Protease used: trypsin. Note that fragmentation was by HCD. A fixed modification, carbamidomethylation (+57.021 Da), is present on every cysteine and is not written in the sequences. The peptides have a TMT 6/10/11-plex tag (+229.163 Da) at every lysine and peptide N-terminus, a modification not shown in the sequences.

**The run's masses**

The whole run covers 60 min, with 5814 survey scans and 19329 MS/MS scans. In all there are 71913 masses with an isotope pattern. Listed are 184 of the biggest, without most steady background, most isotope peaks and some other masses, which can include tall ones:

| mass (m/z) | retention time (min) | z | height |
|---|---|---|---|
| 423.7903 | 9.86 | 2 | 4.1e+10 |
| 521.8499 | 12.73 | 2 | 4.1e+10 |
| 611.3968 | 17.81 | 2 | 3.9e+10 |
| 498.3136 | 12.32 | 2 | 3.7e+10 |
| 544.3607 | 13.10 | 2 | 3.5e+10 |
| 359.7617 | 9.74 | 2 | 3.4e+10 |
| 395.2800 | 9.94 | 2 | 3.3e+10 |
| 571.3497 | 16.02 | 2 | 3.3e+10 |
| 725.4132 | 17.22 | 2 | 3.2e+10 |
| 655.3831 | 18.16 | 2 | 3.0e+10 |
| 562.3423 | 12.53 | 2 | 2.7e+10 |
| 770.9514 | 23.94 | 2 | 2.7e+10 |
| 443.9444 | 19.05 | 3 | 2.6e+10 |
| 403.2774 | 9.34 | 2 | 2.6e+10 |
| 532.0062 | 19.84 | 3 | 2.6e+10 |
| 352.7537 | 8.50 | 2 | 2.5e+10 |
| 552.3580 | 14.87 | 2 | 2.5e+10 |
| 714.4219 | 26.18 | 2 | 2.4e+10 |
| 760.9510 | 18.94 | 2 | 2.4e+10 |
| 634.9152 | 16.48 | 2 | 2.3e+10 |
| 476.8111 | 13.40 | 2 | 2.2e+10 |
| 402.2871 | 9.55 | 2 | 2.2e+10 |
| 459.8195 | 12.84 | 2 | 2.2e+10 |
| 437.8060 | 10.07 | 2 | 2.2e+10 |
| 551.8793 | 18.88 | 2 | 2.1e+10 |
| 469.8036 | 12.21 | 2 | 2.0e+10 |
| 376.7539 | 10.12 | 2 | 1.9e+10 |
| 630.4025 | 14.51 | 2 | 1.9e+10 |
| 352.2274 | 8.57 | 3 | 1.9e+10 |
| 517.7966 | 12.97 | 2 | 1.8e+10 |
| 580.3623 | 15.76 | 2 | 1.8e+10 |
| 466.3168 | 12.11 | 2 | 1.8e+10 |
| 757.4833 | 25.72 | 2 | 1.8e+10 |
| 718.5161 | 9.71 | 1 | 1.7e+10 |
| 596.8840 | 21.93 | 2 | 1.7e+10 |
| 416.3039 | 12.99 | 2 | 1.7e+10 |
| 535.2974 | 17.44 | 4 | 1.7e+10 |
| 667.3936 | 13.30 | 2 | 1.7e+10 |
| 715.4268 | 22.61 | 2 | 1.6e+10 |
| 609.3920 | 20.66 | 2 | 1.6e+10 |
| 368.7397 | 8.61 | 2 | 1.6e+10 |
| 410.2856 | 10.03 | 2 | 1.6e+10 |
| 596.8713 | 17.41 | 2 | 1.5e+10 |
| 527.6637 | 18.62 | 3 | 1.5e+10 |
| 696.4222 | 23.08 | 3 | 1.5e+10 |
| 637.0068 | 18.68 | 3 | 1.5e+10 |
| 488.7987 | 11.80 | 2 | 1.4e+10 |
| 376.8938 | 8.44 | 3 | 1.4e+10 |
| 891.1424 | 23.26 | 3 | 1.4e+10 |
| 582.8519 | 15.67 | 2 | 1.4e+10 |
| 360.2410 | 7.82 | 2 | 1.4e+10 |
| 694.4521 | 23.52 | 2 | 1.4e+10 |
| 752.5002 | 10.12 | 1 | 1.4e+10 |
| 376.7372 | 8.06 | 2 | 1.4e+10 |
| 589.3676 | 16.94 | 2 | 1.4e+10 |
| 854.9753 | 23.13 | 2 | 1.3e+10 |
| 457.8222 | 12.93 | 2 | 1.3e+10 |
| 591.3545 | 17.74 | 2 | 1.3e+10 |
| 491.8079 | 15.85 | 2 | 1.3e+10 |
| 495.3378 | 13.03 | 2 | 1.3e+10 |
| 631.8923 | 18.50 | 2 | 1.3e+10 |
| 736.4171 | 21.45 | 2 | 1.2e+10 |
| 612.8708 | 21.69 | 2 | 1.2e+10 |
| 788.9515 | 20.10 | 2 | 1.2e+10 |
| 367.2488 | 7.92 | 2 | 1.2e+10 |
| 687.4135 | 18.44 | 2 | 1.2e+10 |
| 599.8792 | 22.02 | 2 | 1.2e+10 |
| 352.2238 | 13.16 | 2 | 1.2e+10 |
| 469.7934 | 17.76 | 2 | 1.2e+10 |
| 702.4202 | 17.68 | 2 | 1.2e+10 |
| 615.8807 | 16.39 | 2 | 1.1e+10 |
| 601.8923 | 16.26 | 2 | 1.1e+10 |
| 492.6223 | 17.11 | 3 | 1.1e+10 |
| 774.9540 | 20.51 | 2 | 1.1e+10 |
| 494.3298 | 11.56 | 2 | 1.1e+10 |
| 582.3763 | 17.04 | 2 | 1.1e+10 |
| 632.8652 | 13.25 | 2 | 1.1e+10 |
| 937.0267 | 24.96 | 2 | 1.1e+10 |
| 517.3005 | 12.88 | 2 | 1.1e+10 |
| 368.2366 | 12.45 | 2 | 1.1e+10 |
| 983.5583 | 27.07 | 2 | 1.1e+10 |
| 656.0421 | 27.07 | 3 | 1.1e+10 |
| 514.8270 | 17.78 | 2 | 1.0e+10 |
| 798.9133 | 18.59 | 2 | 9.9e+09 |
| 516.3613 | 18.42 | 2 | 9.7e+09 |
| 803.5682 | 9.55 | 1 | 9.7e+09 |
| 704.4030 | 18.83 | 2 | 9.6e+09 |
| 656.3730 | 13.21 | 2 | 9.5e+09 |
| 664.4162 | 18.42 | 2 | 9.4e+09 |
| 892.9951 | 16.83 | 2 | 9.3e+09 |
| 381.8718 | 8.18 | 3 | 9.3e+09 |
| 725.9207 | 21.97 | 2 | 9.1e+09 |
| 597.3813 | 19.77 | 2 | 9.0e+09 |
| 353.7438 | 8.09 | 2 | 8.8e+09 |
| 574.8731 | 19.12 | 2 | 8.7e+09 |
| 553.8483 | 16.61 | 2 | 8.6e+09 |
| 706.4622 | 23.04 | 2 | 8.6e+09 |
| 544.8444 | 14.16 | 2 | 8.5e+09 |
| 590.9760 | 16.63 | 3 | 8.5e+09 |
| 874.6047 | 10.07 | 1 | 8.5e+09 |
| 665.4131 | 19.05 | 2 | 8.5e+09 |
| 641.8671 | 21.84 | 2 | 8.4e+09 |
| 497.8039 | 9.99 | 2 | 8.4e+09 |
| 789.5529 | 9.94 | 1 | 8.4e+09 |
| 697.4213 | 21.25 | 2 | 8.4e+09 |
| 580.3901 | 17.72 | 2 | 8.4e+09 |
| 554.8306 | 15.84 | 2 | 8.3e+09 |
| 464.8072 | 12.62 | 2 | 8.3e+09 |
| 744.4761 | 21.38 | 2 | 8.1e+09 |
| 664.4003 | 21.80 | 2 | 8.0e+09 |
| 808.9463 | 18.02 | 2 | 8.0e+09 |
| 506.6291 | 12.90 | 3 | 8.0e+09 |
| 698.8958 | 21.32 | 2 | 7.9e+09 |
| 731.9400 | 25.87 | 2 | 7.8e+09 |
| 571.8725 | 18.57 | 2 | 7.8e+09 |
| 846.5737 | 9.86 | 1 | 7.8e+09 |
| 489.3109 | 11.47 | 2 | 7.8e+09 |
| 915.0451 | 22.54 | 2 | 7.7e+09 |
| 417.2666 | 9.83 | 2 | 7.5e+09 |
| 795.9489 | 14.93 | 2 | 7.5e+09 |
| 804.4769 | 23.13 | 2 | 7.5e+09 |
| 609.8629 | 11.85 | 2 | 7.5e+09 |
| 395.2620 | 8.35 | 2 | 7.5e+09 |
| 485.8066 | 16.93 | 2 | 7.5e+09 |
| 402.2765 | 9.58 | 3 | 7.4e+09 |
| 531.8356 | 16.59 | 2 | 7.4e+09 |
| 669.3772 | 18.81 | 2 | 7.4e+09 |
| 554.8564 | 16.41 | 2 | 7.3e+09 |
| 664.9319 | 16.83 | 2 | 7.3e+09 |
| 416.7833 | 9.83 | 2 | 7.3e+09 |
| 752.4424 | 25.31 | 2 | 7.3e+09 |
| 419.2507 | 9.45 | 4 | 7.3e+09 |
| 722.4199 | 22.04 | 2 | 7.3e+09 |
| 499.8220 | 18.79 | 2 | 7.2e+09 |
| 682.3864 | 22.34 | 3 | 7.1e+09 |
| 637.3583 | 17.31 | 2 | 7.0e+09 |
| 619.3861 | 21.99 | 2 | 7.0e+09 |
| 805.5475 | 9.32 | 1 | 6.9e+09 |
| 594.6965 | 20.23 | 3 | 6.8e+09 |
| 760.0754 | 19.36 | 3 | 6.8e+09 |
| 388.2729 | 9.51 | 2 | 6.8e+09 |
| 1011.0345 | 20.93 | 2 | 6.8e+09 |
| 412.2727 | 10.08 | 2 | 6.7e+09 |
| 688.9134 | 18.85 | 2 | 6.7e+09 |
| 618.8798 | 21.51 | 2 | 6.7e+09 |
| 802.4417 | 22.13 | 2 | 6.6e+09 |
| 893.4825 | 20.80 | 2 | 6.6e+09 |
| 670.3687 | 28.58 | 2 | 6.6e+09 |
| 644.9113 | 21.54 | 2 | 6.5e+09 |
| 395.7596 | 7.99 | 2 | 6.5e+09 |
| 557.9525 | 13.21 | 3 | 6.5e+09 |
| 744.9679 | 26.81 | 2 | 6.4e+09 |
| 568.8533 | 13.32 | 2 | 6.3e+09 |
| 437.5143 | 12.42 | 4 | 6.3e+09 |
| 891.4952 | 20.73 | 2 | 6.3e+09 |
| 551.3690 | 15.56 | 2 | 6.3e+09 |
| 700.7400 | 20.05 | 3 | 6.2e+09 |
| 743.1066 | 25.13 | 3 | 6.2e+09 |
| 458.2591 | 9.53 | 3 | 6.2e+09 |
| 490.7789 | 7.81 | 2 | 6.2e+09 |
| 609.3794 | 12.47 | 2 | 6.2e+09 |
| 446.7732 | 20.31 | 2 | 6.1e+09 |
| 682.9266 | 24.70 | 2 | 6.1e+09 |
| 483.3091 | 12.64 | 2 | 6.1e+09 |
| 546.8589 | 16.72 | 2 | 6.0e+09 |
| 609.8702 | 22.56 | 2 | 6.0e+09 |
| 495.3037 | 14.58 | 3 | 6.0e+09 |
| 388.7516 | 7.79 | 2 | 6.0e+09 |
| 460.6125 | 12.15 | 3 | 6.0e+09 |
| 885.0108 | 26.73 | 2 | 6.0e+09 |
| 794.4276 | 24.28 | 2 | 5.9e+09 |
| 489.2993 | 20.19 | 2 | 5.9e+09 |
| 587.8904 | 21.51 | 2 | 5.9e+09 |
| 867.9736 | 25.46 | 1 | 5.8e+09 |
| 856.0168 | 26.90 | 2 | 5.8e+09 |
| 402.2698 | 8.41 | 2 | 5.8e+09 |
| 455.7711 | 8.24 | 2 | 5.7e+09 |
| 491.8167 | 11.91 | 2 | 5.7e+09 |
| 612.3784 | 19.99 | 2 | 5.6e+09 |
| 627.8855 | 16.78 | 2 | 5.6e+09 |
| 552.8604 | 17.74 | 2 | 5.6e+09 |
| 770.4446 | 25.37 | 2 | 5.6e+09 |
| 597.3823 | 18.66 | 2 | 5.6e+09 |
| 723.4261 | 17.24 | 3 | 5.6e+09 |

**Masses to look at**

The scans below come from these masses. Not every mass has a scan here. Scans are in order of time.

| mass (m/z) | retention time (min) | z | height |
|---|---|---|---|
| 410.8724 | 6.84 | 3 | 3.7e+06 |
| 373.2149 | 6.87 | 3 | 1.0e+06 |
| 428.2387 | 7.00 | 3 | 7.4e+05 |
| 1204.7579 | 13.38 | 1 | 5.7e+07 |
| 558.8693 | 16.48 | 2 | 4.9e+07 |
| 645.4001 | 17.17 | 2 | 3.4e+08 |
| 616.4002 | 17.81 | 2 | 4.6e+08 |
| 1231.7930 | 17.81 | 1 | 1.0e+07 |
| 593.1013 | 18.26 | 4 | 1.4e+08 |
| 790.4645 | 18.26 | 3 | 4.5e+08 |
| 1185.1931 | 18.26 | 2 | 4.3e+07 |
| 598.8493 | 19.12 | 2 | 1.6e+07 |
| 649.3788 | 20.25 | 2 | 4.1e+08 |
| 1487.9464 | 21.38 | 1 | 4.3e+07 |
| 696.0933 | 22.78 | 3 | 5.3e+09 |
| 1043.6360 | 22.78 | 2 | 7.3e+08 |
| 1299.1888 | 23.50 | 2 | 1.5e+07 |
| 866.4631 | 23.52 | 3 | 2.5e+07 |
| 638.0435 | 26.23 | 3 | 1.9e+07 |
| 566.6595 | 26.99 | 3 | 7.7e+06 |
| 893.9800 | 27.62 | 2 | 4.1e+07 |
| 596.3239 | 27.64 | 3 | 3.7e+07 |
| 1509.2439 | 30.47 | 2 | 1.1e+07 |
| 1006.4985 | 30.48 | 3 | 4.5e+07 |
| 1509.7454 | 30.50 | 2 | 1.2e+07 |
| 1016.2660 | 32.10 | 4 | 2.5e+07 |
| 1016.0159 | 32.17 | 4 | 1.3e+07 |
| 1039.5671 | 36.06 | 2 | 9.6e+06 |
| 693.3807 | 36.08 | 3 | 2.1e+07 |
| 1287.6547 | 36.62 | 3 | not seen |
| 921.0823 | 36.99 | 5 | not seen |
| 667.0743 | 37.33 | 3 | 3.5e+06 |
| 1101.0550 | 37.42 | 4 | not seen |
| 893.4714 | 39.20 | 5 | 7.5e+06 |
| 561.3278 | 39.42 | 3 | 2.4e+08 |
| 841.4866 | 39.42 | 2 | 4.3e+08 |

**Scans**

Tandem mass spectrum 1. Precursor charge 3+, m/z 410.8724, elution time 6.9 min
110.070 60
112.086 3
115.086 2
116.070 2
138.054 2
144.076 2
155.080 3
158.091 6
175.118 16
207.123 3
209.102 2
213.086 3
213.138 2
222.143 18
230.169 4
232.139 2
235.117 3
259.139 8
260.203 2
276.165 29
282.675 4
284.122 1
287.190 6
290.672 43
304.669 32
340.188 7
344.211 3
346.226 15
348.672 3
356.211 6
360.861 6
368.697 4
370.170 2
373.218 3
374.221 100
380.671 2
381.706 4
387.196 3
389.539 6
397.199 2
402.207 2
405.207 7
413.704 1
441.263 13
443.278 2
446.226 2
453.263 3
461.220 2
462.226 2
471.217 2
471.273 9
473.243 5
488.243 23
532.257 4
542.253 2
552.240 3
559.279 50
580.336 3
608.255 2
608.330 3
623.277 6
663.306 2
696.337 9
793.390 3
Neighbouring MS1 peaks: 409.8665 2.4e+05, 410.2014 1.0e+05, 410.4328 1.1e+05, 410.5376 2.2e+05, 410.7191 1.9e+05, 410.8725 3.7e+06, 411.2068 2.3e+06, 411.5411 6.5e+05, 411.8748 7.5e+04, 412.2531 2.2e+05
Best hit: GSPHAM(ox)ETR
Probability correct: 99%
Peak assignments:
b2	374.221
H immonium	110.070
y5-CH4SO	559.279
b4++	304.669
y2	276.165
y4-CH4SO	488.243
y1	175.118
a2	346.226
y6-CH4SO	696.337
b3	471.273
y2-NH3	259.139
y3	405.207
b5++	340.188
b2-H2O	356.211
y1-NH3	158.091
b1	287.190
y5	623.277
precursor-CH4SO+++	389.539
whole tag	230.169
y6-CH4SO++	348.672
a4	580.336
b3-H2O	453.263
R-NH3 immonium	112.086
internal PH-CO	207.123
b4	608.330
y3-H2O	387.196
internal PH	235.117
y4	552.240
y7-CH4SO	793.390
a3	443.278
y6++	380.671
internal HA	209.102
b6++	413.704

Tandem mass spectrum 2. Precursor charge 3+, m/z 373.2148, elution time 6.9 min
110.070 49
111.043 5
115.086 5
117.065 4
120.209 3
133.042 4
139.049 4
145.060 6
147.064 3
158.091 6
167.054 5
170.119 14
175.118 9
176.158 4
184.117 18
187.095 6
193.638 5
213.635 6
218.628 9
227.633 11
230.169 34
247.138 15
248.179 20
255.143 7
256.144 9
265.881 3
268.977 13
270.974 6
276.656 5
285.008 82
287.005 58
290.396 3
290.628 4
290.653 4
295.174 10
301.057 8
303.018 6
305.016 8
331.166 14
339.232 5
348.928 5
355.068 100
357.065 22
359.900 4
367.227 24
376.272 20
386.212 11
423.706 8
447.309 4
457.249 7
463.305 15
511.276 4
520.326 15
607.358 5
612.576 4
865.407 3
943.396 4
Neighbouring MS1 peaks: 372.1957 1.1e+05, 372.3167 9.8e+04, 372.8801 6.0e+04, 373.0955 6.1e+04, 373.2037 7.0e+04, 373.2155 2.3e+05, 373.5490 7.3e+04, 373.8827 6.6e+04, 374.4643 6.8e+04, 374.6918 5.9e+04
Best hit: HSGSGSK
Probability correct: 98%
Peak assignments:
H immonium	110.070
whole tag	230.169
b1	367.227
y1	376.272
b1++	184.117
y3	520.326
b3-H2O++	247.138
y2	463.305
b2++	227.633
y4-H2O++	295.174
b2-H2O++	218.628
b3++	256.144
y4	607.358
a1	339.232
b3	511.276
b4-H2O++	290.653

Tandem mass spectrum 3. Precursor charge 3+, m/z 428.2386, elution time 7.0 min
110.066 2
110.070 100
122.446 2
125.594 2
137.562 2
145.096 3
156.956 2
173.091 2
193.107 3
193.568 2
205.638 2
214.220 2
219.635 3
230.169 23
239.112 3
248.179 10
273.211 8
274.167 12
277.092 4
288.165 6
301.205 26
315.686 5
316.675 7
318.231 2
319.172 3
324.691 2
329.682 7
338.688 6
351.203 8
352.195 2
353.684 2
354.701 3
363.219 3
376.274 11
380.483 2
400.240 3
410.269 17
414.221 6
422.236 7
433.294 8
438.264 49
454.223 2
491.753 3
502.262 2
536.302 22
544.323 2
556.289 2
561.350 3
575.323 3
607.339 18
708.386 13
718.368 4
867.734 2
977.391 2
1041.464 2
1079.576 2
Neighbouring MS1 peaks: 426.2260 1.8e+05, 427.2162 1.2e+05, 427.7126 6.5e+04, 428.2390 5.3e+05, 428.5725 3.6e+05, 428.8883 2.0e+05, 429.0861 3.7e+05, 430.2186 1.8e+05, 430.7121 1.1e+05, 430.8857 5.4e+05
Best hit: AHHTACK
Probability correct: 99%
Peak assignments:
H immonium	110.070
b2	438.264
b1	301.205
whole tag	230.169
y2	536.302
y3	607.339
a2	410.269
y4	708.386
y1	376.274
a1	273.211
precursor-H2O+++	422.236
b4-H2O++	329.682
b4++	338.688
y5-H2O++	414.221
b3++	288.165
y4++	354.701
b2++	219.635
internal HT	239.112
b3	575.323
y6++	491.753
internal TA-CO	145.096
internal TA	173.091
b6++	454.223

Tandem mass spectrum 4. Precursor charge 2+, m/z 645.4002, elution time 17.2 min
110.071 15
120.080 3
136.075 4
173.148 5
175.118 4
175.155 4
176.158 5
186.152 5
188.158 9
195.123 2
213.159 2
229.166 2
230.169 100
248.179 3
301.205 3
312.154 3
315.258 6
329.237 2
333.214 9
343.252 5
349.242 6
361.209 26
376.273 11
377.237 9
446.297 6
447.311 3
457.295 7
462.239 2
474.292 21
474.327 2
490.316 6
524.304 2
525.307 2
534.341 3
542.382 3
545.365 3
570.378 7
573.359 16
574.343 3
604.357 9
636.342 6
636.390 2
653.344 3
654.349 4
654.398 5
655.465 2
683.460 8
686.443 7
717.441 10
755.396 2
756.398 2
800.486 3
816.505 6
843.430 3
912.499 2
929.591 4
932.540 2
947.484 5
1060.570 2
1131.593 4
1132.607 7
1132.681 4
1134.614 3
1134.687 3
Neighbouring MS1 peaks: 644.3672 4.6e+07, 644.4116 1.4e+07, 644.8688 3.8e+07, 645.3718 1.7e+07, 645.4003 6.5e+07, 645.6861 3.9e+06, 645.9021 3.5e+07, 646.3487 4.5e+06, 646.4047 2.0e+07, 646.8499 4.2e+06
Best hit: MIVLNNK
Probability correct: 99%
Peak assignments:
whole tag	230.169
b1	361.209
b2	474.292
b3	573.359
y1	376.273
y4	717.441
a1	333.214
y3	604.357
b4	686.443
y2	490.316
y5	816.505
a2	446.297
y6	929.591
b5	800.486
a3	545.365
precursor-H2O++	636.390

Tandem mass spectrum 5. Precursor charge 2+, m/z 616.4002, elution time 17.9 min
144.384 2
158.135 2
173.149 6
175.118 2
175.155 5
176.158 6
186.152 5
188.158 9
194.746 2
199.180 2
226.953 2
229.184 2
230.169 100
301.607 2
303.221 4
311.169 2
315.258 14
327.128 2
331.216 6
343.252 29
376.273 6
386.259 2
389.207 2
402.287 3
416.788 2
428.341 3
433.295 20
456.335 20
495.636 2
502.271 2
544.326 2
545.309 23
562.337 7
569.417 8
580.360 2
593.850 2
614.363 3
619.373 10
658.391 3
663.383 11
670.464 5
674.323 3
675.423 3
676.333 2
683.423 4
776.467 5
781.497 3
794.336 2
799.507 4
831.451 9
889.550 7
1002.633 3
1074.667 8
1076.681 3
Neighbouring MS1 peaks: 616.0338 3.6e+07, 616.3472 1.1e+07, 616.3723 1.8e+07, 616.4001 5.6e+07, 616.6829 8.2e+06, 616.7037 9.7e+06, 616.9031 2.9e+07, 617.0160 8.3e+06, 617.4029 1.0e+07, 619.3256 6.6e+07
Best hit: LILTEGK
Probability correct: 99%
Peak assignments:
whole tag	230.169
b1	343.252
y3-NH3	545.309
y2	433.295
b2	456.335
a1	315.258
y4	663.383
b3	569.417
y3	562.337
y6	889.550
y1	376.273
y5	776.467
b4	670.464
b5	799.507
a2	428.341
b5-H2O	781.497
y3-H2O	544.326

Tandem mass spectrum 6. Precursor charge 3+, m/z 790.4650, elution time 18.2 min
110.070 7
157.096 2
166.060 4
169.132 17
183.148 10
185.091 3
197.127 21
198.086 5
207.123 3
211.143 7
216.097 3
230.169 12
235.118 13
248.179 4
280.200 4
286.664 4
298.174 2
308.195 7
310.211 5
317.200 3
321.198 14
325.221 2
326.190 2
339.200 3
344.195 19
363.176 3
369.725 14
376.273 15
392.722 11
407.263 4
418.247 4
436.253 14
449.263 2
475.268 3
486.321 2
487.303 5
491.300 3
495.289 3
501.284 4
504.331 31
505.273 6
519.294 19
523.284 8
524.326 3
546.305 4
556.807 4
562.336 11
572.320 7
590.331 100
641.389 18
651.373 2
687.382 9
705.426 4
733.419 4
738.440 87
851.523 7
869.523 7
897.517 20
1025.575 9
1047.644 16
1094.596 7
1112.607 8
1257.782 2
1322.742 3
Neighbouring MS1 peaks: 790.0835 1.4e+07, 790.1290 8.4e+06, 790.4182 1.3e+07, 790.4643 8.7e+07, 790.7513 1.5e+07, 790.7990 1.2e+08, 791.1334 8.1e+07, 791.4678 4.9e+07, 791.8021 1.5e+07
Best hit: STTAPPIQSPLPVIPHQK
Probability correct: 99%
Peak assignments:
b4	590.331
y4	738.440
y2	504.331
internal PV	197.127
b7	897.517
b3	519.294
y3	641.389
internal PV-CO	169.132
y7	1047.644
y1	376.273
y3++	321.198
y4++	369.725
internal PPIQ	436.253
internal PH	235.118
whole tag	230.169
a4	562.336
internal PI-CO	183.148
b5	687.382
b8	1025.575
internal PPIQS	523.284
b9	1112.607
b4-H2O	572.320
internal PI	211.143
a7	869.523
b9-H2O	1094.596
H immonium	110.070
internal PPI	308.195
y5	851.523
internal QS-H2O	198.086
y2-NH3	487.303
internal LPV	310.211
internal PLPV	407.263
b3-H2O	501.284
b2	418.247
internal QS	216.097
internal SP	185.091
y7++	524.326
internal PHQ	363.176
internal PH-CO	207.123
a3	491.300
internal PIQ	339.200
b11	1322.742
b1	317.200
internal SP-CO	157.096
internal SPL	298.174
y9	1257.782
y2-H2O	486.321

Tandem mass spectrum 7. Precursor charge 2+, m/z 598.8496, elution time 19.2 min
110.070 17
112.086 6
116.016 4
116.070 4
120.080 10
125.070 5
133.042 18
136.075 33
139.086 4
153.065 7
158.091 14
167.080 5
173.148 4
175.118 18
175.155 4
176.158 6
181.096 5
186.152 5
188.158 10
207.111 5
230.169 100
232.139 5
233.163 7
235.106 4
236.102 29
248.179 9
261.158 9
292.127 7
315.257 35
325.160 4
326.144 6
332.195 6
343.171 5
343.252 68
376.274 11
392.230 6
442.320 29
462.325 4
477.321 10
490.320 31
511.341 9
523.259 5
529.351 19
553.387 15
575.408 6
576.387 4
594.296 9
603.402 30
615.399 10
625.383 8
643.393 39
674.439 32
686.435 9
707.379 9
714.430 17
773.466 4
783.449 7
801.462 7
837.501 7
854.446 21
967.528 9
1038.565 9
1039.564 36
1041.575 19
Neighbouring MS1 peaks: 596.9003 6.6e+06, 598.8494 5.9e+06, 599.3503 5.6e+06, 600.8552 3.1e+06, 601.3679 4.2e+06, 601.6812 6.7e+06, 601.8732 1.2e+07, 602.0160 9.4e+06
Best hit: LFIAYQGR
Probability correct: 99%
Peak assignments:
whole tag	230.169
b1	343.252
a1	315.257
Y immonium	136.075
b4	674.439
b2	490.320
b3	603.402
y7	854.446
y1	175.118
y1-NH3	158.091
F immonium	120.080
y5	594.296
y6	707.379
b5	837.501
internal FIA	332.195
R-NH3 immonium	112.086
a3	575.408
y4	523.259
y2	232.139
y3-NH3	343.171
a2	462.325

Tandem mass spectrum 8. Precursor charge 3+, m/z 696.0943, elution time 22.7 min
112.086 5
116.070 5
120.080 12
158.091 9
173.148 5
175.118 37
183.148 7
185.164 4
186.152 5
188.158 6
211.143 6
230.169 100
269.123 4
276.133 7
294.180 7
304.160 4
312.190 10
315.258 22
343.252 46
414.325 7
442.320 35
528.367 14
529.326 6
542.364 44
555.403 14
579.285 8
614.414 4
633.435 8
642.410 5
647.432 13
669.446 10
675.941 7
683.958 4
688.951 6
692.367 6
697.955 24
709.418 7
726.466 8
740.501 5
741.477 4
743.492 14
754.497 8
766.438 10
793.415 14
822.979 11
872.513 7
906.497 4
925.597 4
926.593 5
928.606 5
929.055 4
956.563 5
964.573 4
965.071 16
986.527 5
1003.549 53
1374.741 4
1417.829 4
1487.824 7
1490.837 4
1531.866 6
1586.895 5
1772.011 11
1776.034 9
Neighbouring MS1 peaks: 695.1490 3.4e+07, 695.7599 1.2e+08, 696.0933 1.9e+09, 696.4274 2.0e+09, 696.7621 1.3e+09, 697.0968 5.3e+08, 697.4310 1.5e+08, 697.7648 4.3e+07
Best hit: LVINGKPITIFQER
Probability correct: 99%
Peak assignments:
whole tag	230.169
y8	1003.549
b1	343.252
b6++	542.364
y1	175.118
b2	442.320
b9++	697.955
a1	315.258
y6	793.415
b3	555.403
b8++	647.432
F immonium	120.080
y12++	822.979
b4	669.446
y11++	766.438
internal PIT	312.190
y1-NH3	158.091
y4	579.285
b10++	754.497
b5	726.466
a2	414.325
y10++	709.418
y13++	872.513
internal PIT-H2O	294.180
internal FQ	276.133
internal PI-CO	183.148
internal NGK	529.326
y5	692.367
y11	1531.866
b9-H2O++	688.951
internal PI	211.143
internal INGK	642.410
R-NH3 immonium	112.086
y8-NH3	986.527
y2	304.160
y10	1417.829
y7	906.497

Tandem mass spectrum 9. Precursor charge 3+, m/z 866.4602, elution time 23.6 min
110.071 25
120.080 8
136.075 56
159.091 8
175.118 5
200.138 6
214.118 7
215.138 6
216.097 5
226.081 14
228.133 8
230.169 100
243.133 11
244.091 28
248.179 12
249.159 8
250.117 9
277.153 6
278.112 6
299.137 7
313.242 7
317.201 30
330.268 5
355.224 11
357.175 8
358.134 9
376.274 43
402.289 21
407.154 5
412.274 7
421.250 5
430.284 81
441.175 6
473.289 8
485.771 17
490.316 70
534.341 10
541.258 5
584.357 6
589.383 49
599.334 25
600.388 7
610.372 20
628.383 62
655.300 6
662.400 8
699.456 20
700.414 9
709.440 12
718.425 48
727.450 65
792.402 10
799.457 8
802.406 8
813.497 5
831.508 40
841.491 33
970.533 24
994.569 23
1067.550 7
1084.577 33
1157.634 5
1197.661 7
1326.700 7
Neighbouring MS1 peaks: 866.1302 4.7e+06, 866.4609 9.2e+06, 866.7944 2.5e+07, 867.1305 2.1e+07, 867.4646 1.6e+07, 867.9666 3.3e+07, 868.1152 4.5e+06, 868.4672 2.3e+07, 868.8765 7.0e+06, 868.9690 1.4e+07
Best hit: SIPTVNENLENYYLEVNK
Probability correct: 99%
Peak assignments:
whole tag	230.169
b2	430.284
y2	490.316
b5	727.450
b4	628.383
Y immonium	136.075
y3	589.383
y4	718.425
y1	376.274
y5	831.508
b6	841.491
b8	1084.577
b1	317.201
internal NE	244.091
b7	970.533
y6	994.569
a2	402.289
a5	699.456
b4-H2O	610.372
internal NE-H2O	226.081
b5-H2O	709.440
internal LE	243.133
internal NY-CO	250.117
y4-H2O	700.414
internal NEN	358.134
internal YL-CO	249.159
y2-NH3	473.289
internal NL	228.133
internal ENL	357.175
a4	600.388
b9	1197.661
b2-H2O	412.274
b8-NH3	1067.550
internal VN	214.118
b10	1326.700
internal NYY	441.175
internal PTVNEN	655.300
internal NL-CO	200.138
internal NY	278.112
internal LE-CO	215.138
internal YL	277.153
internal NE-CO	216.097
internal ENY	407.154
y5-H2O	813.497
y7	1157.634
internal PTVNE	541.258

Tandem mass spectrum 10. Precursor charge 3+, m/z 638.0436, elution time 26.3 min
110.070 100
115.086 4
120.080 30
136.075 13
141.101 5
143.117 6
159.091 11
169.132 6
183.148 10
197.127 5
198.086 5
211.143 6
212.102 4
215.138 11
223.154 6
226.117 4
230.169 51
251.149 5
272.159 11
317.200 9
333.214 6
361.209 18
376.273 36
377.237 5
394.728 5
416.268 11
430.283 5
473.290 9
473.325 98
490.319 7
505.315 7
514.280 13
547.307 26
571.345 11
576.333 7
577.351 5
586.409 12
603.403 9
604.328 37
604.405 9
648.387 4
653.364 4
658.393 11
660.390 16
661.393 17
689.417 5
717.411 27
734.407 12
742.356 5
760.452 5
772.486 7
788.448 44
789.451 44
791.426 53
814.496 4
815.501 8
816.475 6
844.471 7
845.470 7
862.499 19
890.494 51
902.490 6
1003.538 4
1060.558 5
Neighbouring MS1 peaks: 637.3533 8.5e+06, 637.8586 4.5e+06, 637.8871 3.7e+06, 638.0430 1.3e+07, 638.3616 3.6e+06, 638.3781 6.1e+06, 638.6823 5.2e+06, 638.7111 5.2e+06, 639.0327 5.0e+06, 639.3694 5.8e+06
Best hit: MPLYGVHLWLPK
Probability correct: 99%
Peak assignments:
H immonium	110.070
y2	473.325
b5	791.426
b6	890.494
whole tag	230.169
y1	376.273
a6	862.499
b1	361.209
b7++	514.280
Y immonium	136.075
y3	586.409
b4	734.407
W immonium	159.091
b3	571.345
internal PL-CO	183.148
y4	772.486
internal PL	211.143
internal HL-CO	223.154
a1	333.214
internal HL	251.149

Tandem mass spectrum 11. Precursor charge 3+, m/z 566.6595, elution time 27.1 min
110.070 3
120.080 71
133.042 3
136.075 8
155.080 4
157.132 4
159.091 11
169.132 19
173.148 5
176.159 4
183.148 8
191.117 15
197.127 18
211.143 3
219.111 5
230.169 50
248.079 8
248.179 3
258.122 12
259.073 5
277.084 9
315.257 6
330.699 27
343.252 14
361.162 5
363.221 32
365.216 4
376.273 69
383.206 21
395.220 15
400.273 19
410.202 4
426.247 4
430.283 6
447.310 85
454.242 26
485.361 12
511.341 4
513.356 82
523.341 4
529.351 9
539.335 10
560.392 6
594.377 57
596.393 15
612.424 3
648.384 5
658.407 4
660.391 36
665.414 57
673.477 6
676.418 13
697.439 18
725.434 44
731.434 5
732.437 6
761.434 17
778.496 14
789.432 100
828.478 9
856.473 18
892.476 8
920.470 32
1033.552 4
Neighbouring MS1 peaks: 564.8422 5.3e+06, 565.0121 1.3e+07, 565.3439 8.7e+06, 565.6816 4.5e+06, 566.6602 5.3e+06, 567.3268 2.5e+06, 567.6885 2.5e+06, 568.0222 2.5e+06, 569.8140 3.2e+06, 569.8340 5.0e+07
Best hit: LGLM(ox)EMIAFAK
Probability correct: 99%
Peak assignments:
b5	789.432
y2	447.310
b3	513.356
F immonium	120.080
y1	376.273
y3	594.377
y4	665.414
whole tag	230.169
b5-CH4SO	725.434
b4	660.391
b6	920.470
b2	400.273
b6-CH4SO	856.473
a5	761.434
b4-CH4SO	596.393
internal AF-CO	191.117
b1	343.252
y5	778.496
a3	485.361
internal M(ox)E	277.084
a6	892.476
y2-NH3	430.283
a1	315.257
internal AF	219.111
internal M(ox)E-H2O	259.073
y4-NH3	648.384
b7	1033.552

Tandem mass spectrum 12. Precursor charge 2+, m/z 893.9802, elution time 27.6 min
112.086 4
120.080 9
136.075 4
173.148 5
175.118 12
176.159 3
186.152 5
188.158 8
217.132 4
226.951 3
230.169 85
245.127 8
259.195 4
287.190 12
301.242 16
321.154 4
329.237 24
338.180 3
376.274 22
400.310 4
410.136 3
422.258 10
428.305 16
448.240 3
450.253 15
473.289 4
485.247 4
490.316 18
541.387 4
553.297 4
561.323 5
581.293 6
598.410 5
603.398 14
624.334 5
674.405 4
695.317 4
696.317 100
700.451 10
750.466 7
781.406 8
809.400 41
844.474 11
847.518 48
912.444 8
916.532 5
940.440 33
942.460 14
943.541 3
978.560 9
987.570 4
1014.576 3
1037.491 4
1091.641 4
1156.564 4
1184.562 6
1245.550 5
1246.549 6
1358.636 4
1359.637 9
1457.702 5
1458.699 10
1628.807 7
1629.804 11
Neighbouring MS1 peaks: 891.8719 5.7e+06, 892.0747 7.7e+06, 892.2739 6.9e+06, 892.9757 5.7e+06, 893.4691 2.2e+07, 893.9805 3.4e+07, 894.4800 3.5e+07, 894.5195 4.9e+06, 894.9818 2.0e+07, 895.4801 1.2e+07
Best hit: GYMDLMPFINK
Probability correct: 99%
Peak assignments:
b4	696.317
whole tag	230.169
y5	847.518
b5	809.400
b6	940.440
y1	376.274
y2	490.316
b2	450.253
y3	603.398
b1	287.190
a2	422.258
y6	978.560
F immonium	120.080
internal PF	245.127
a6	912.444
a5	781.406
y4	750.466
b3	581.293
b8	1184.562
Y immonium	136.075
internal PF-CO	217.132
a8	1156.564
y2-NH3	473.289
a1	259.195
y7	1091.641
b7	1037.491
a3	553.297
internal YMD	410.136
Another precursor seems to contribute: VVIGMDVAASEFYR [z=2] - y1 175.118, y2 338.180, b2 428.305, y3 485.247, b3 541.387, b4 598.410, b6 844.474, y8 942.460, b7 943.541, b8 1014.576, y11 1245.550, y12 1358.636, y13 1457.702

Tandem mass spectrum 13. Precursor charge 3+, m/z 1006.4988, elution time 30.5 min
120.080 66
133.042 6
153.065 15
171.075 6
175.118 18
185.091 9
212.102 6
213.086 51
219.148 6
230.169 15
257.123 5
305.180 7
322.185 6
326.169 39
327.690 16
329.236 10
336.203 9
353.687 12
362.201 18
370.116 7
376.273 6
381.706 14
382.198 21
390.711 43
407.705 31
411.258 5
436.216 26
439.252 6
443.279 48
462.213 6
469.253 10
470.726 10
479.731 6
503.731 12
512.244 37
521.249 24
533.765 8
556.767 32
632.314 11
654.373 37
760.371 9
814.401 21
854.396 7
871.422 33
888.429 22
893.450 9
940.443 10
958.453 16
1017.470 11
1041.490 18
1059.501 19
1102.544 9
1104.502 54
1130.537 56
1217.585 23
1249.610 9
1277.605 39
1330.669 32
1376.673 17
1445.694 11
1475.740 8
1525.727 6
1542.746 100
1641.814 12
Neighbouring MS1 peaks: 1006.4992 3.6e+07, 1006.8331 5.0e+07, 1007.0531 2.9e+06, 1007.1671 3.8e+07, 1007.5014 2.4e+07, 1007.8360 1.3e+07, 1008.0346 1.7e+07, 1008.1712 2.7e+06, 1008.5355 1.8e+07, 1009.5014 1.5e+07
Best hit: VNPNCGSTAFVVPDLISEQQYFFR
Probability correct: 99%
Peak assignments:
y12	1542.746
F immonium	120.080
b9	1130.537
y8	1104.502
internal PD	213.086
b2	443.279
internal PDL	326.169
b10	1277.605
b4	654.373
b6	871.422
y10	1330.669
y9	1217.585
y6	888.429
b5	814.401
b8	1059.501
y1	175.118
b8-H2O	1041.490
b11	1376.673
b7	958.453
whole tag	230.169
y13	1641.814
y11	1445.694
y4	632.314
y7	1017.470
b7-H2O	940.443
b1	329.236
y3	469.253
y19++	1102.544
a10	1249.610
y5	760.371
internal PD-CO	185.091
b12	1475.740
b6-NH3	854.396
y2	322.185
internal PDLI	439.252
internal NP	212.102
y12-NH3	1525.727
C(cam) immonium	133.042
internal QQ	257.123

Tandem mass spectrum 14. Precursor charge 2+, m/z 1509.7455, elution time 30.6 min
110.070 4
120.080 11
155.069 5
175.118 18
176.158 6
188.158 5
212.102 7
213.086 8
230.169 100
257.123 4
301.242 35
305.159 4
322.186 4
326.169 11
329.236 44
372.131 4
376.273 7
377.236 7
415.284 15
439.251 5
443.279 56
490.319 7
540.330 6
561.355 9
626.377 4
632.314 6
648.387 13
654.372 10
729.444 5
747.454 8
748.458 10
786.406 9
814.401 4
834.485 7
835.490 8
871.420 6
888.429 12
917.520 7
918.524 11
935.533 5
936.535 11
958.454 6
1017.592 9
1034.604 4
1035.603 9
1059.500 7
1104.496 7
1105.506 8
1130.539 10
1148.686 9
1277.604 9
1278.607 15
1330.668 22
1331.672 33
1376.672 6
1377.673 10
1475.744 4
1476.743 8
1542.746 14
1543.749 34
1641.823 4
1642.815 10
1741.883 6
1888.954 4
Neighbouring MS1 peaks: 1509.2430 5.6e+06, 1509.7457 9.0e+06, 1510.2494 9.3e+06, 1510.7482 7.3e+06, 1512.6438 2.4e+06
Best hit: VNPNCGSTAFVVPDLISEQQYFFR via the M+1 peak
Probability correct: 99%
Peak assignments:
whole tag	230.169
b2	443.279
b1	329.236
a1	301.242
y12 isotope	1543.749
y10 isotope	1331.672
y10	1330.668
y1	175.118
b10 isotope	1278.607
a2	415.284
y12	1542.746
y6	888.429
internal PDL	326.169
F immonium	120.080
y13 isotope	1642.815
b9	1130.539
b4	654.372
b11 isotope	1377.673
b10	1277.604
a5	786.406
y8 isotope	1105.506
b12 isotope	1476.743
internal PD	213.086
internal NP	212.102
b8	1059.500
y8	1104.496
b7	958.454
b11	1376.672
b6	871.420
y4	632.314
b3	540.330
internal PDLI	439.251
b12	1475.744
y2-NH3	305.159
b5	814.401
internal PNC	372.131
a4	626.377
y2	322.186
y13	1641.823
internal QQ	257.123

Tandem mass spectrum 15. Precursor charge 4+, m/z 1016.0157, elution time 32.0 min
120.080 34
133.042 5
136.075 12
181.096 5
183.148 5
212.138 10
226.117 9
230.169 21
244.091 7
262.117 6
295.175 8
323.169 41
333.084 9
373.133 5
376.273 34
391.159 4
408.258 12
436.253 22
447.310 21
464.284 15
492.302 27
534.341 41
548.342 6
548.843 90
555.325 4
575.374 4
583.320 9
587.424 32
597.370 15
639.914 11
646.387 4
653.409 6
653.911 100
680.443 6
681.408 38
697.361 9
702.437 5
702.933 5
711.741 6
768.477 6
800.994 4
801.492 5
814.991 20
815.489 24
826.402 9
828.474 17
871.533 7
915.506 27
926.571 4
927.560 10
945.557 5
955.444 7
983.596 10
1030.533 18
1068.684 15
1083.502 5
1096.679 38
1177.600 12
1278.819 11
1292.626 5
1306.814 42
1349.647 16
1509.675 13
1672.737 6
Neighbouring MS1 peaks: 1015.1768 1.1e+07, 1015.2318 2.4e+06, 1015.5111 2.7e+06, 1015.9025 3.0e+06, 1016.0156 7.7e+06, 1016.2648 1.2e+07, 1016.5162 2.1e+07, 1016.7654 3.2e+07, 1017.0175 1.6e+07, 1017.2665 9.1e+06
Best hit: KPQNGIPLPPQIFNEEQYCGDFDSFFSAK
Probability correct: 99%
Peak assignments:
b8++	653.911
b6++	548.843
b8	1306.814
y3	534.341
internal PPQ	323.169
y4	681.408
b6	1096.679
y1	376.273
F immonium	120.080
b1	587.424
y6	915.506
b5++	492.302
b11++ isotope	815.489
internal LPPQ	436.253
y2	447.310
whole tag	230.169
b11++	814.991
y7	1030.533
y5	828.474
y10	1349.647
a6	1068.684
b7++	597.370
y11	1509.675
y8	1177.600
Y immonium	136.075
a8	1278.819
b5	983.596
internal CGD	333.084
internal PPQIF	583.320
internal PPQIFN	697.361
internal PQ	226.117
internal NE	244.091
b12++	871.533
y12	1672.737
internal FN	262.117
b9++ isotope	702.933
C(cam) immonium	133.042
internal NEE	373.133
b9++	702.437
y9	1292.626
b4	926.571
internal PLPPQI	646.387
internal FNE	391.159

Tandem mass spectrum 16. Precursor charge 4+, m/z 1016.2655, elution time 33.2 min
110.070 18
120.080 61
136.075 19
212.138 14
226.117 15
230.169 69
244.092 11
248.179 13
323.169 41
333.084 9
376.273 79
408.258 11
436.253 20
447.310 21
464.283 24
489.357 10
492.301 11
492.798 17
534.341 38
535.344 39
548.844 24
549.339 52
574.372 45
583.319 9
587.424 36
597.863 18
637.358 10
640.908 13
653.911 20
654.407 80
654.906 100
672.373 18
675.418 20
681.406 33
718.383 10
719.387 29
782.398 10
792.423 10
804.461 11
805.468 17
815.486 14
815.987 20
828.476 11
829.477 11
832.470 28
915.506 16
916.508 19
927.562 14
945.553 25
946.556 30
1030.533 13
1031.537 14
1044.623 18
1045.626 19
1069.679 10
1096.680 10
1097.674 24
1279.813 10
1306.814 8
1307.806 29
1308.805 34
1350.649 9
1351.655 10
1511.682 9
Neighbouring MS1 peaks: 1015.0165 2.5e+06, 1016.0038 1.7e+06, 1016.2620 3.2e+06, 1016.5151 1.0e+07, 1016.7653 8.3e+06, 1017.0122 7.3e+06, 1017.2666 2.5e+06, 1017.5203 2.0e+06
Against scan 15, this peptide measures about 1.00 Da heavier. Shared peaks include scan 15's b1, y1, y2, y3, y4, y5, y6 and y7. Moved by the same mass, divided by the ion's charge: scan 15's b4 to 927.562, b5++ to 492.798, b6 to 1097.674, b6++ to 549.339, b7++ to 597.863.
Best hit: KPQN(deam)GIPLPPQIFNEEQYCGDFDSFFSAK
Probability correct: 90%
Other candidates: KPQ(deam)NGIPLPPQIFNEEQYCGDFDSFFSAK [5%]
Peak assignments for the first candidate:
b8++ isotope	654.906
b8++	654.407
y1	376.273
whole tag	230.169
F immonium	120.080
b6++	549.339
internal PPQ	323.169
y3	534.341
b1	587.424
b8 isotope	1308.805
y4	681.406
b8	1307.806
b13++	945.553
b6	1097.674
b4++	464.283
y2	447.310
internal LPPQ	436.253
b11++ isotope	815.987
Y immonium	136.075
y6 isotope	916.508
b7++	597.863
b5++	492.798
y6	915.506
internal PQ	226.117
y7 isotope	1031.537
b11++	815.486
b4	927.562
y7	1030.533
y5 isotope	829.477
y5	828.476
internal QN(deam)	244.092
a8	1279.813
internal CGD	333.084
internal PPQIF	583.319

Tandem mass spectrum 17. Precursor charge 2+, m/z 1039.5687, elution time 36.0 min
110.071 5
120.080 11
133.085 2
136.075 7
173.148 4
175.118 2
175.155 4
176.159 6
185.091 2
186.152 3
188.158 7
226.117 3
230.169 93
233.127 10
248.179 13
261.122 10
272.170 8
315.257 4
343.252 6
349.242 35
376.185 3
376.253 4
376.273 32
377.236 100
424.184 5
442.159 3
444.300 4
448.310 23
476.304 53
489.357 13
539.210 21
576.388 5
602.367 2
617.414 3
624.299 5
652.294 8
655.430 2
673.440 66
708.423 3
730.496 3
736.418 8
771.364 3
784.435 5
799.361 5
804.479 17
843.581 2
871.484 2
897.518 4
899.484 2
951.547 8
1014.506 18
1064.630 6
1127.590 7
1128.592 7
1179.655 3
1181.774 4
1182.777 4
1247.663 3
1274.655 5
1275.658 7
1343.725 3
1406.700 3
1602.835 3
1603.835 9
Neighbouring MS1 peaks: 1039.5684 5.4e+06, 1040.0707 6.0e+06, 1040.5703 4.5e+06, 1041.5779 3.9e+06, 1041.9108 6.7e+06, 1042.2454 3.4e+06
Best hit: FVPYYDLFMPSLK
Probability correct: 99%
Peak assignments:
b1	377.236
whole tag	230.169
y4	673.440
b2	476.304
a1	349.242
y1	376.273
a2	448.310
internal PYYD	539.210
b6	1014.506
y5	804.479
y2	489.357
F immonium	120.080
internal PY-CO	233.127
internal PY	261.122
y6	951.547
internal PYYDL	652.294
b4	736.418
b8 isotope	1275.658
Y immonium	136.075
b7 isotope	1128.592
b7	1127.590
y7	1064.630
b8	1274.655
y3	576.388
internal PYY	424.184
internal PYYDLF	799.361
internal DLF	376.185
a4	708.423
y8	1179.655
internal YYD	442.159
y11	1602.835
y4-H2O	655.430
internal PS	185.091
a5	871.484
b5	899.484
Another precursor seems to contribute: ITPENLPQILLQLK [z=2] - b2 444.300, y3 617.414, y4 730.496, b5 784.435, y5 843.581, b6 897.518, y8 1181.774

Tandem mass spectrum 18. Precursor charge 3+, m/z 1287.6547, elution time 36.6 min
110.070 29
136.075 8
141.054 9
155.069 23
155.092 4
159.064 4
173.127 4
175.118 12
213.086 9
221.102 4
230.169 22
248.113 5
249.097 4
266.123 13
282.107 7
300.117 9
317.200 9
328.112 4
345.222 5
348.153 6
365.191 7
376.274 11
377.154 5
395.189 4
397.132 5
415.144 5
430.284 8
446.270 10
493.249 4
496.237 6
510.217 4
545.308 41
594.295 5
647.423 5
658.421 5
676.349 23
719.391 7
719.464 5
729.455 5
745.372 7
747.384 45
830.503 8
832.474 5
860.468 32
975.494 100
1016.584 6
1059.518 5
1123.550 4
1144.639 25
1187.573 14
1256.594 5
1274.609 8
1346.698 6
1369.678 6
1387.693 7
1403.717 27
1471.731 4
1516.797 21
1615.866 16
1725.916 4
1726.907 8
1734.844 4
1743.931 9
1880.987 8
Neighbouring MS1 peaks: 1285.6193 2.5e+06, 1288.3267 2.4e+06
Best hit: SLDMAIDPDSLTYTVQHQVLGSDQWTALVTGLR via the M+1 peak
Probability correct: 90%
Peak assignments:
b7	975.494
b5	747.384
b3	545.308
b6	860.468
H immonium	110.070
y13	1403.717
y10	1144.639
b4	676.349
whole tag	230.169
y14	1516.797
y15	1615.866
b9	1187.573
internal QH	266.123
y1	175.118
y4	446.270
b1	317.200
internal PDS	300.117
y16	1743.931
internal DP	213.086
b2	430.284
y17	1880.987
Y immonium	136.075
b10	1274.609
y16-NH3	1726.907
y8	830.503
b11	1387.693
internal PDS-H2O	282.107
a5	719.391
internal VQH	365.191
y9	1016.584
y12	1346.698
b11-H2O	1369.678
internal DPDS	415.144
y6	658.421
y7	729.455
b10-H2O	1256.594
a6	832.474
y3	345.222
internal VQHQ	493.249
b14-H2O	1734.844
internal DPD	328.112
y16-H2O	1725.916

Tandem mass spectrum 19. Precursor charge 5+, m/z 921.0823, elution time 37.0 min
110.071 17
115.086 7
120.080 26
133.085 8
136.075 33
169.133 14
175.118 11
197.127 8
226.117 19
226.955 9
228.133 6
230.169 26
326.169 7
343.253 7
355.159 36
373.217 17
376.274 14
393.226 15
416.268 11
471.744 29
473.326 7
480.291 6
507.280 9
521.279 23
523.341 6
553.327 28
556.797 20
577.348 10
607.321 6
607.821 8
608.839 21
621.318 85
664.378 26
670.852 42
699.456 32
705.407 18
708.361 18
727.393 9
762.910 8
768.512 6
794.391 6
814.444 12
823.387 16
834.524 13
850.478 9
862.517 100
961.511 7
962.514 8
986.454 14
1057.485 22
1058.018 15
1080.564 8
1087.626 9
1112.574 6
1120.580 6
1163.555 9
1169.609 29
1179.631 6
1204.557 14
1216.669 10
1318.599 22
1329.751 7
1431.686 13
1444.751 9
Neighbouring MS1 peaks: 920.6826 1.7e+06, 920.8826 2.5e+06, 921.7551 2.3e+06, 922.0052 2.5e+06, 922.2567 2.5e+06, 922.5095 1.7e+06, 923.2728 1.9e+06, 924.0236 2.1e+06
Best hit: SVHPYEVAEVIALPVEQGNPPYLHWVHQVTESVSGSGK via the M+3 peak
Probability correct: 80%
Other candidates: SVHPYEVAEVIALPVEQGN(deam)PPYLHWVHQVTESVSGSGK via the M+2 peak [5%]; anything else [15%]
Peak assignments for the first candidate:
b9++	621.318
b10++	670.852
Y immonium	136.075
b6++	471.744
b3	553.327
whole tag	230.169
y5	664.378
b7++	521.279
b8++	556.797
y6-H2O++	373.217
H immonium	110.071
y1	376.274
b2	416.268
y4	577.348
y7	850.478
b11++	727.393
y12	1444.751
b12++	762.910
y8-H2O isotope	962.514
y9	1080.564
internal PVE	326.169
y8-H2O	961.511
internal PPYLHW	794.391
y18++	1120.580
y10	1179.631

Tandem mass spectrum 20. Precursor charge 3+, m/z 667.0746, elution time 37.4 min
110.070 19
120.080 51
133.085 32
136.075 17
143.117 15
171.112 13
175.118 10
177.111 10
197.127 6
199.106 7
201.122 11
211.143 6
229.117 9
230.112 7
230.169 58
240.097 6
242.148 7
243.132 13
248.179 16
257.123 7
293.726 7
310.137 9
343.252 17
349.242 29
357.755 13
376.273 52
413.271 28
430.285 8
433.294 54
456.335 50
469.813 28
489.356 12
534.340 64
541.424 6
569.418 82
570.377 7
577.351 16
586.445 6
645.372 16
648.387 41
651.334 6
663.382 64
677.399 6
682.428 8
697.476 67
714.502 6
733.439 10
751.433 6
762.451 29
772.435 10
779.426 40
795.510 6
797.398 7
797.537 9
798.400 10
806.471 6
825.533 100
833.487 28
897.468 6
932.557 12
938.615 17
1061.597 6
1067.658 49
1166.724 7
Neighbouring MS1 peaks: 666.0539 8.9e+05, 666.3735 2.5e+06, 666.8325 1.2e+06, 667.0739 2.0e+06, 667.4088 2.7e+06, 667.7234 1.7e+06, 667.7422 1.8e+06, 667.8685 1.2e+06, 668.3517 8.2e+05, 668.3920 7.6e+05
Best hit: LLLQQLEVAVETGK
Probability correct: 99%
Peak assignments:
b5	825.533
b3	569.418
b4	697.476
y4	663.382
y3	534.340
whole tag	230.169
y2	433.294
y1	376.273
b2	456.335
b7	1067.658
y5	762.451
y6	833.487
b6	938.615
b1	343.252
y4-H2O	645.372
internal VA-CO	143.117
internal LE	243.132
internal VA	171.112
y7	932.557
internal EV-CO	201.122
y12++	772.435
a5	797.537
internal EV	229.117
internal LQ	242.148
b8	1166.724
internal QQ	257.123
a3	541.424
y8	1061.597

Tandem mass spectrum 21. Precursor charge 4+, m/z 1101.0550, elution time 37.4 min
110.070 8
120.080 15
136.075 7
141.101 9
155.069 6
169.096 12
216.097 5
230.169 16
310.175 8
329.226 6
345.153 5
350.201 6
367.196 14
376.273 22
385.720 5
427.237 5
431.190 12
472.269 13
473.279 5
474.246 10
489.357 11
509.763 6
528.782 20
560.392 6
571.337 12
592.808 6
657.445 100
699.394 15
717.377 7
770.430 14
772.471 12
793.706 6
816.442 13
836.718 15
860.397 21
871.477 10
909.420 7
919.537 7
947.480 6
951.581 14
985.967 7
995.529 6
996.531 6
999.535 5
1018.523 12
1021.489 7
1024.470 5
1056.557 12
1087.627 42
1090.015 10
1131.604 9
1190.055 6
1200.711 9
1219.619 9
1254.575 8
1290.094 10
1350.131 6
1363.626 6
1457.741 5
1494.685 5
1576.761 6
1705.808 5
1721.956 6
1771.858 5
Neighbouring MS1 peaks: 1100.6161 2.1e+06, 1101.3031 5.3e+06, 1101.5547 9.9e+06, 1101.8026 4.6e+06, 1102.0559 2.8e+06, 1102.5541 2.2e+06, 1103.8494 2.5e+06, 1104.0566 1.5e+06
Best hit: GGQVQATQGYLEDEHAGAHAEEAFFNTILPAFDPALK
Probability correct: 99%
Peak assignments:
y4	657.445
y8	1087.627
y1	376.273
b23+++	860.397
whole tag	230.169
F immonium	120.080
b22+++	836.718
b5	699.394
b6	770.430
b3	472.269
b4	571.337
y5	772.471
internal PAFD	431.190
b9	1056.557
internal PA	169.096
y2	489.357
b7	871.477
b23++	1290.094
b19++	1090.015
b10	1219.619
internal PA-CO	141.101
y9	1200.711
b22++	1254.575
H immonium	110.070
b18++	1021.489
b24+++	909.420
Y immonium	136.075
y6	919.537
b17++	985.967
b13	1576.761
b21+++	793.706
y4++	329.226
y3	560.392
b24++	1363.626
b21++	1190.055
b8	999.535
internal NT	216.097
b14	1705.808

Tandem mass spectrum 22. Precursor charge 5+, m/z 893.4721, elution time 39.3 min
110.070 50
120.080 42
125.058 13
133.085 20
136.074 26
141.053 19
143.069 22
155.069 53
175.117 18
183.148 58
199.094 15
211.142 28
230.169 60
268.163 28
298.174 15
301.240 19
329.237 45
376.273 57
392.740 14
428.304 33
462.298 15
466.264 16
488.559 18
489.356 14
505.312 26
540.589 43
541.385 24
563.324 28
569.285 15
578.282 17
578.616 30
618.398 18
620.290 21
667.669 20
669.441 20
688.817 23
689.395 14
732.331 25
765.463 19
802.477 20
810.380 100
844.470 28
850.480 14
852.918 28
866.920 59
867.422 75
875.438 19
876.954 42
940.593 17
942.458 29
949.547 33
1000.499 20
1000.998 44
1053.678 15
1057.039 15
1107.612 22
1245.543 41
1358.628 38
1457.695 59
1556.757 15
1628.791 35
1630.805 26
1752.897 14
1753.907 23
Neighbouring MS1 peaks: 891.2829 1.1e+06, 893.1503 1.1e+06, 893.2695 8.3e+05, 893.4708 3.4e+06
Best hit: YRGDEEPYHSVGLPIGLPLSSVIPYTHFDVQFLEK via the M+2 peak
Probability correct: 90%
Peak assignments:
b12++	810.380
b13++ isotope	867.422
whole tag	230.169
b13++	866.920
y1	376.273
H immonium	110.070
b16++ isotope	1000.998
b12+++	540.589
F immonium	120.080
y12++	876.954
b9-H2O	1358.628
b13+++ isotope	578.616
internal GLP	268.163
y2	505.312
Y immonium	136.074
b10++	732.331
b9++	688.817
y12 isotope	1753.907
y7	1107.612
b8++	620.290
b16++	1000.499
y4	765.463
b10+++	488.559
y3	618.398
b13+++	578.282
internal PLS	298.174
b17++	1057.039
y12	1752.897

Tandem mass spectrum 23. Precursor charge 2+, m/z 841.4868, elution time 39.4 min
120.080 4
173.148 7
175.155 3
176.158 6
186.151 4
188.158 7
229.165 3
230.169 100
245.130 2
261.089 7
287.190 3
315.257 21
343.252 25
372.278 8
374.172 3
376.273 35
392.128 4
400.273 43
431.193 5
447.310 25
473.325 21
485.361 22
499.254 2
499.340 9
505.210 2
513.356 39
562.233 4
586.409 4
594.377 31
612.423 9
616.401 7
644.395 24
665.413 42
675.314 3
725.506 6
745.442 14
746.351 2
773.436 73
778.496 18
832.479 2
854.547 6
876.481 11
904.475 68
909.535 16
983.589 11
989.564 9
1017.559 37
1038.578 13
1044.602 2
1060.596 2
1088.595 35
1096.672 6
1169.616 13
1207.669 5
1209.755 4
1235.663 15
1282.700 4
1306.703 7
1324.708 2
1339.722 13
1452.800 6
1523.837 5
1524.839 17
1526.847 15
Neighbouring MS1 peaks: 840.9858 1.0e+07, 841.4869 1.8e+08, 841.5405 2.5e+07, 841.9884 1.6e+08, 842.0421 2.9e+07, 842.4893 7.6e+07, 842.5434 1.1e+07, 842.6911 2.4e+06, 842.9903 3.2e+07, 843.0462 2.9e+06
Relative to scan 11, this peptide measures about 16.00 Da lighter. The peaks in common include that scan's b1, b2, b3, y1, y2, y3, y4 and y5. Moved by the same mass: that scan's b4 to 644.395, b5 to 773.436, b6 to 904.475, b7 to 1017.559.
Best hit: LGLMEMIAFAK
Probability correct: 99%
Peak assignments:
whole tag	230.169
b5	773.436
b6	904.475
b2	400.273
y4	665.413
b3	513.356
b7	1017.559
y1	376.273
b8	1088.595
y3	594.377
b1	343.252
y2	447.310
b4	644.395
a3	485.361
a1	315.257
y5	778.496
y6	909.535
b9	1235.663
a5	745.442
y10	1339.722
y8	1169.616
y7	1038.578
a6	876.481
a7	989.564
a2	372.278
a4	616.401
internal ME	261.089
b10	1306.703
a9	1207.669
internal GLME	431.193
y9	1282.700
F immonium	120.080
internal MEM	392.128
internal LME	374.172
internal LM	245.130
internal LMEM	505.210
a8	1060.596
precursor-H2O++	832.479
Another precursor seems to contribute: GIVLLEELLPK [z=2] - y2 473.325, b3 499.340, y3 586.409, b4 612.423, b5 725.506, b6 854.547, b7 983.589, b8 1096.672, b9 1209.755

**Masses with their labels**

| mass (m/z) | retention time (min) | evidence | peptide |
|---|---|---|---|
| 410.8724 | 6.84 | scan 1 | GSPHAM(ox)ETR |
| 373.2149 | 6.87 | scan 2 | HSGSGSK |
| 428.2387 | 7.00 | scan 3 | AHHTACK |
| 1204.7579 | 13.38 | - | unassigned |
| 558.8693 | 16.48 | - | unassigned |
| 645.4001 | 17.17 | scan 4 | MIVLNNK |
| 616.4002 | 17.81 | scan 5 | LILTEGK |
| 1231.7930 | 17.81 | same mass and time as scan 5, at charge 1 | LILTEGK |
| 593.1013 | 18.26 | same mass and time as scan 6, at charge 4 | STTAPPIQSPLPVIPHQK |
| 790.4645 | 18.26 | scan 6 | STTAPPIQSPLPVIPHQK |
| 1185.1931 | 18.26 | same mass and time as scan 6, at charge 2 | STTAPPIQSPLPVIPHQK |
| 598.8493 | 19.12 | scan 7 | LFIAYQGR |
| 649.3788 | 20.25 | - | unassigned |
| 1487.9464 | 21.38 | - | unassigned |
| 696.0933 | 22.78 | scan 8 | LVINGKPITIFQER |
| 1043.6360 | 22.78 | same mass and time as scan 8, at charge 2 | LVINGKPITIFQER |
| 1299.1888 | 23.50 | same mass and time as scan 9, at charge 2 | SIPTVNENLENYYLEVNK |
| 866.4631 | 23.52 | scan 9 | SIPTVNENLENYYLEVNK |
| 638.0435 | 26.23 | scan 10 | MPLYGVHLWLPK |
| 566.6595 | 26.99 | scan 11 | LGLM(ox)EMIAFAK |
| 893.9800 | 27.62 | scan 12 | GYMDLMPFINK |
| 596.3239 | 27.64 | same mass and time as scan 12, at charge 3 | GYMDLMPFINK |
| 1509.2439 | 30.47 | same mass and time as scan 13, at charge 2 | VNPNCGSTAFVVPDLISEQQYFFR |
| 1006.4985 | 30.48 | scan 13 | VNPNCGSTAFVVPDLISEQQYFFR |
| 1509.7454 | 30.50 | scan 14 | VNPNCGSTAFVVPDLISEQQYFFR via the M+1 peak |
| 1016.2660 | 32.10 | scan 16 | KPQN(deam)GIPLPPQIFNEEQYCGDFDSFFSAK (site uncertain) |
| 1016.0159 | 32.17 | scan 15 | KPQNGIPLPPQIFNEEQYCGDFDSFFSAK |
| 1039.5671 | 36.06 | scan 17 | FVPYYDLFMPSLK |
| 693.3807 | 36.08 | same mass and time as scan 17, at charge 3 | FVPYYDLFMPSLK |
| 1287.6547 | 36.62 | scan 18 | SLDMAIDPDSLTYTVQHQVLGSDQWTALVTGLR via the M+1 peak |
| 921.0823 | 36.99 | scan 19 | SVHPYEVAEVIALPVEQGNPPYLHWVHQVTESVSGSGK via the M+3 peak (uncertain) |
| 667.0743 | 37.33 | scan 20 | LLLQQLEVAVETGK |
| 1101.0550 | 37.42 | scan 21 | GGQVQATQGYLEDEHAGAHAEEAFFNTILPAFDPALK |
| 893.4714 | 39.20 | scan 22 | YRGDEEPYHSVGLPIGLPLSSVIPYTHFDVQFLEK via the M+2 peak |
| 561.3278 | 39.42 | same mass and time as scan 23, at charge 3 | LGLMEMIAFAK |
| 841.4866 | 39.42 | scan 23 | LGLMEMIAFAK |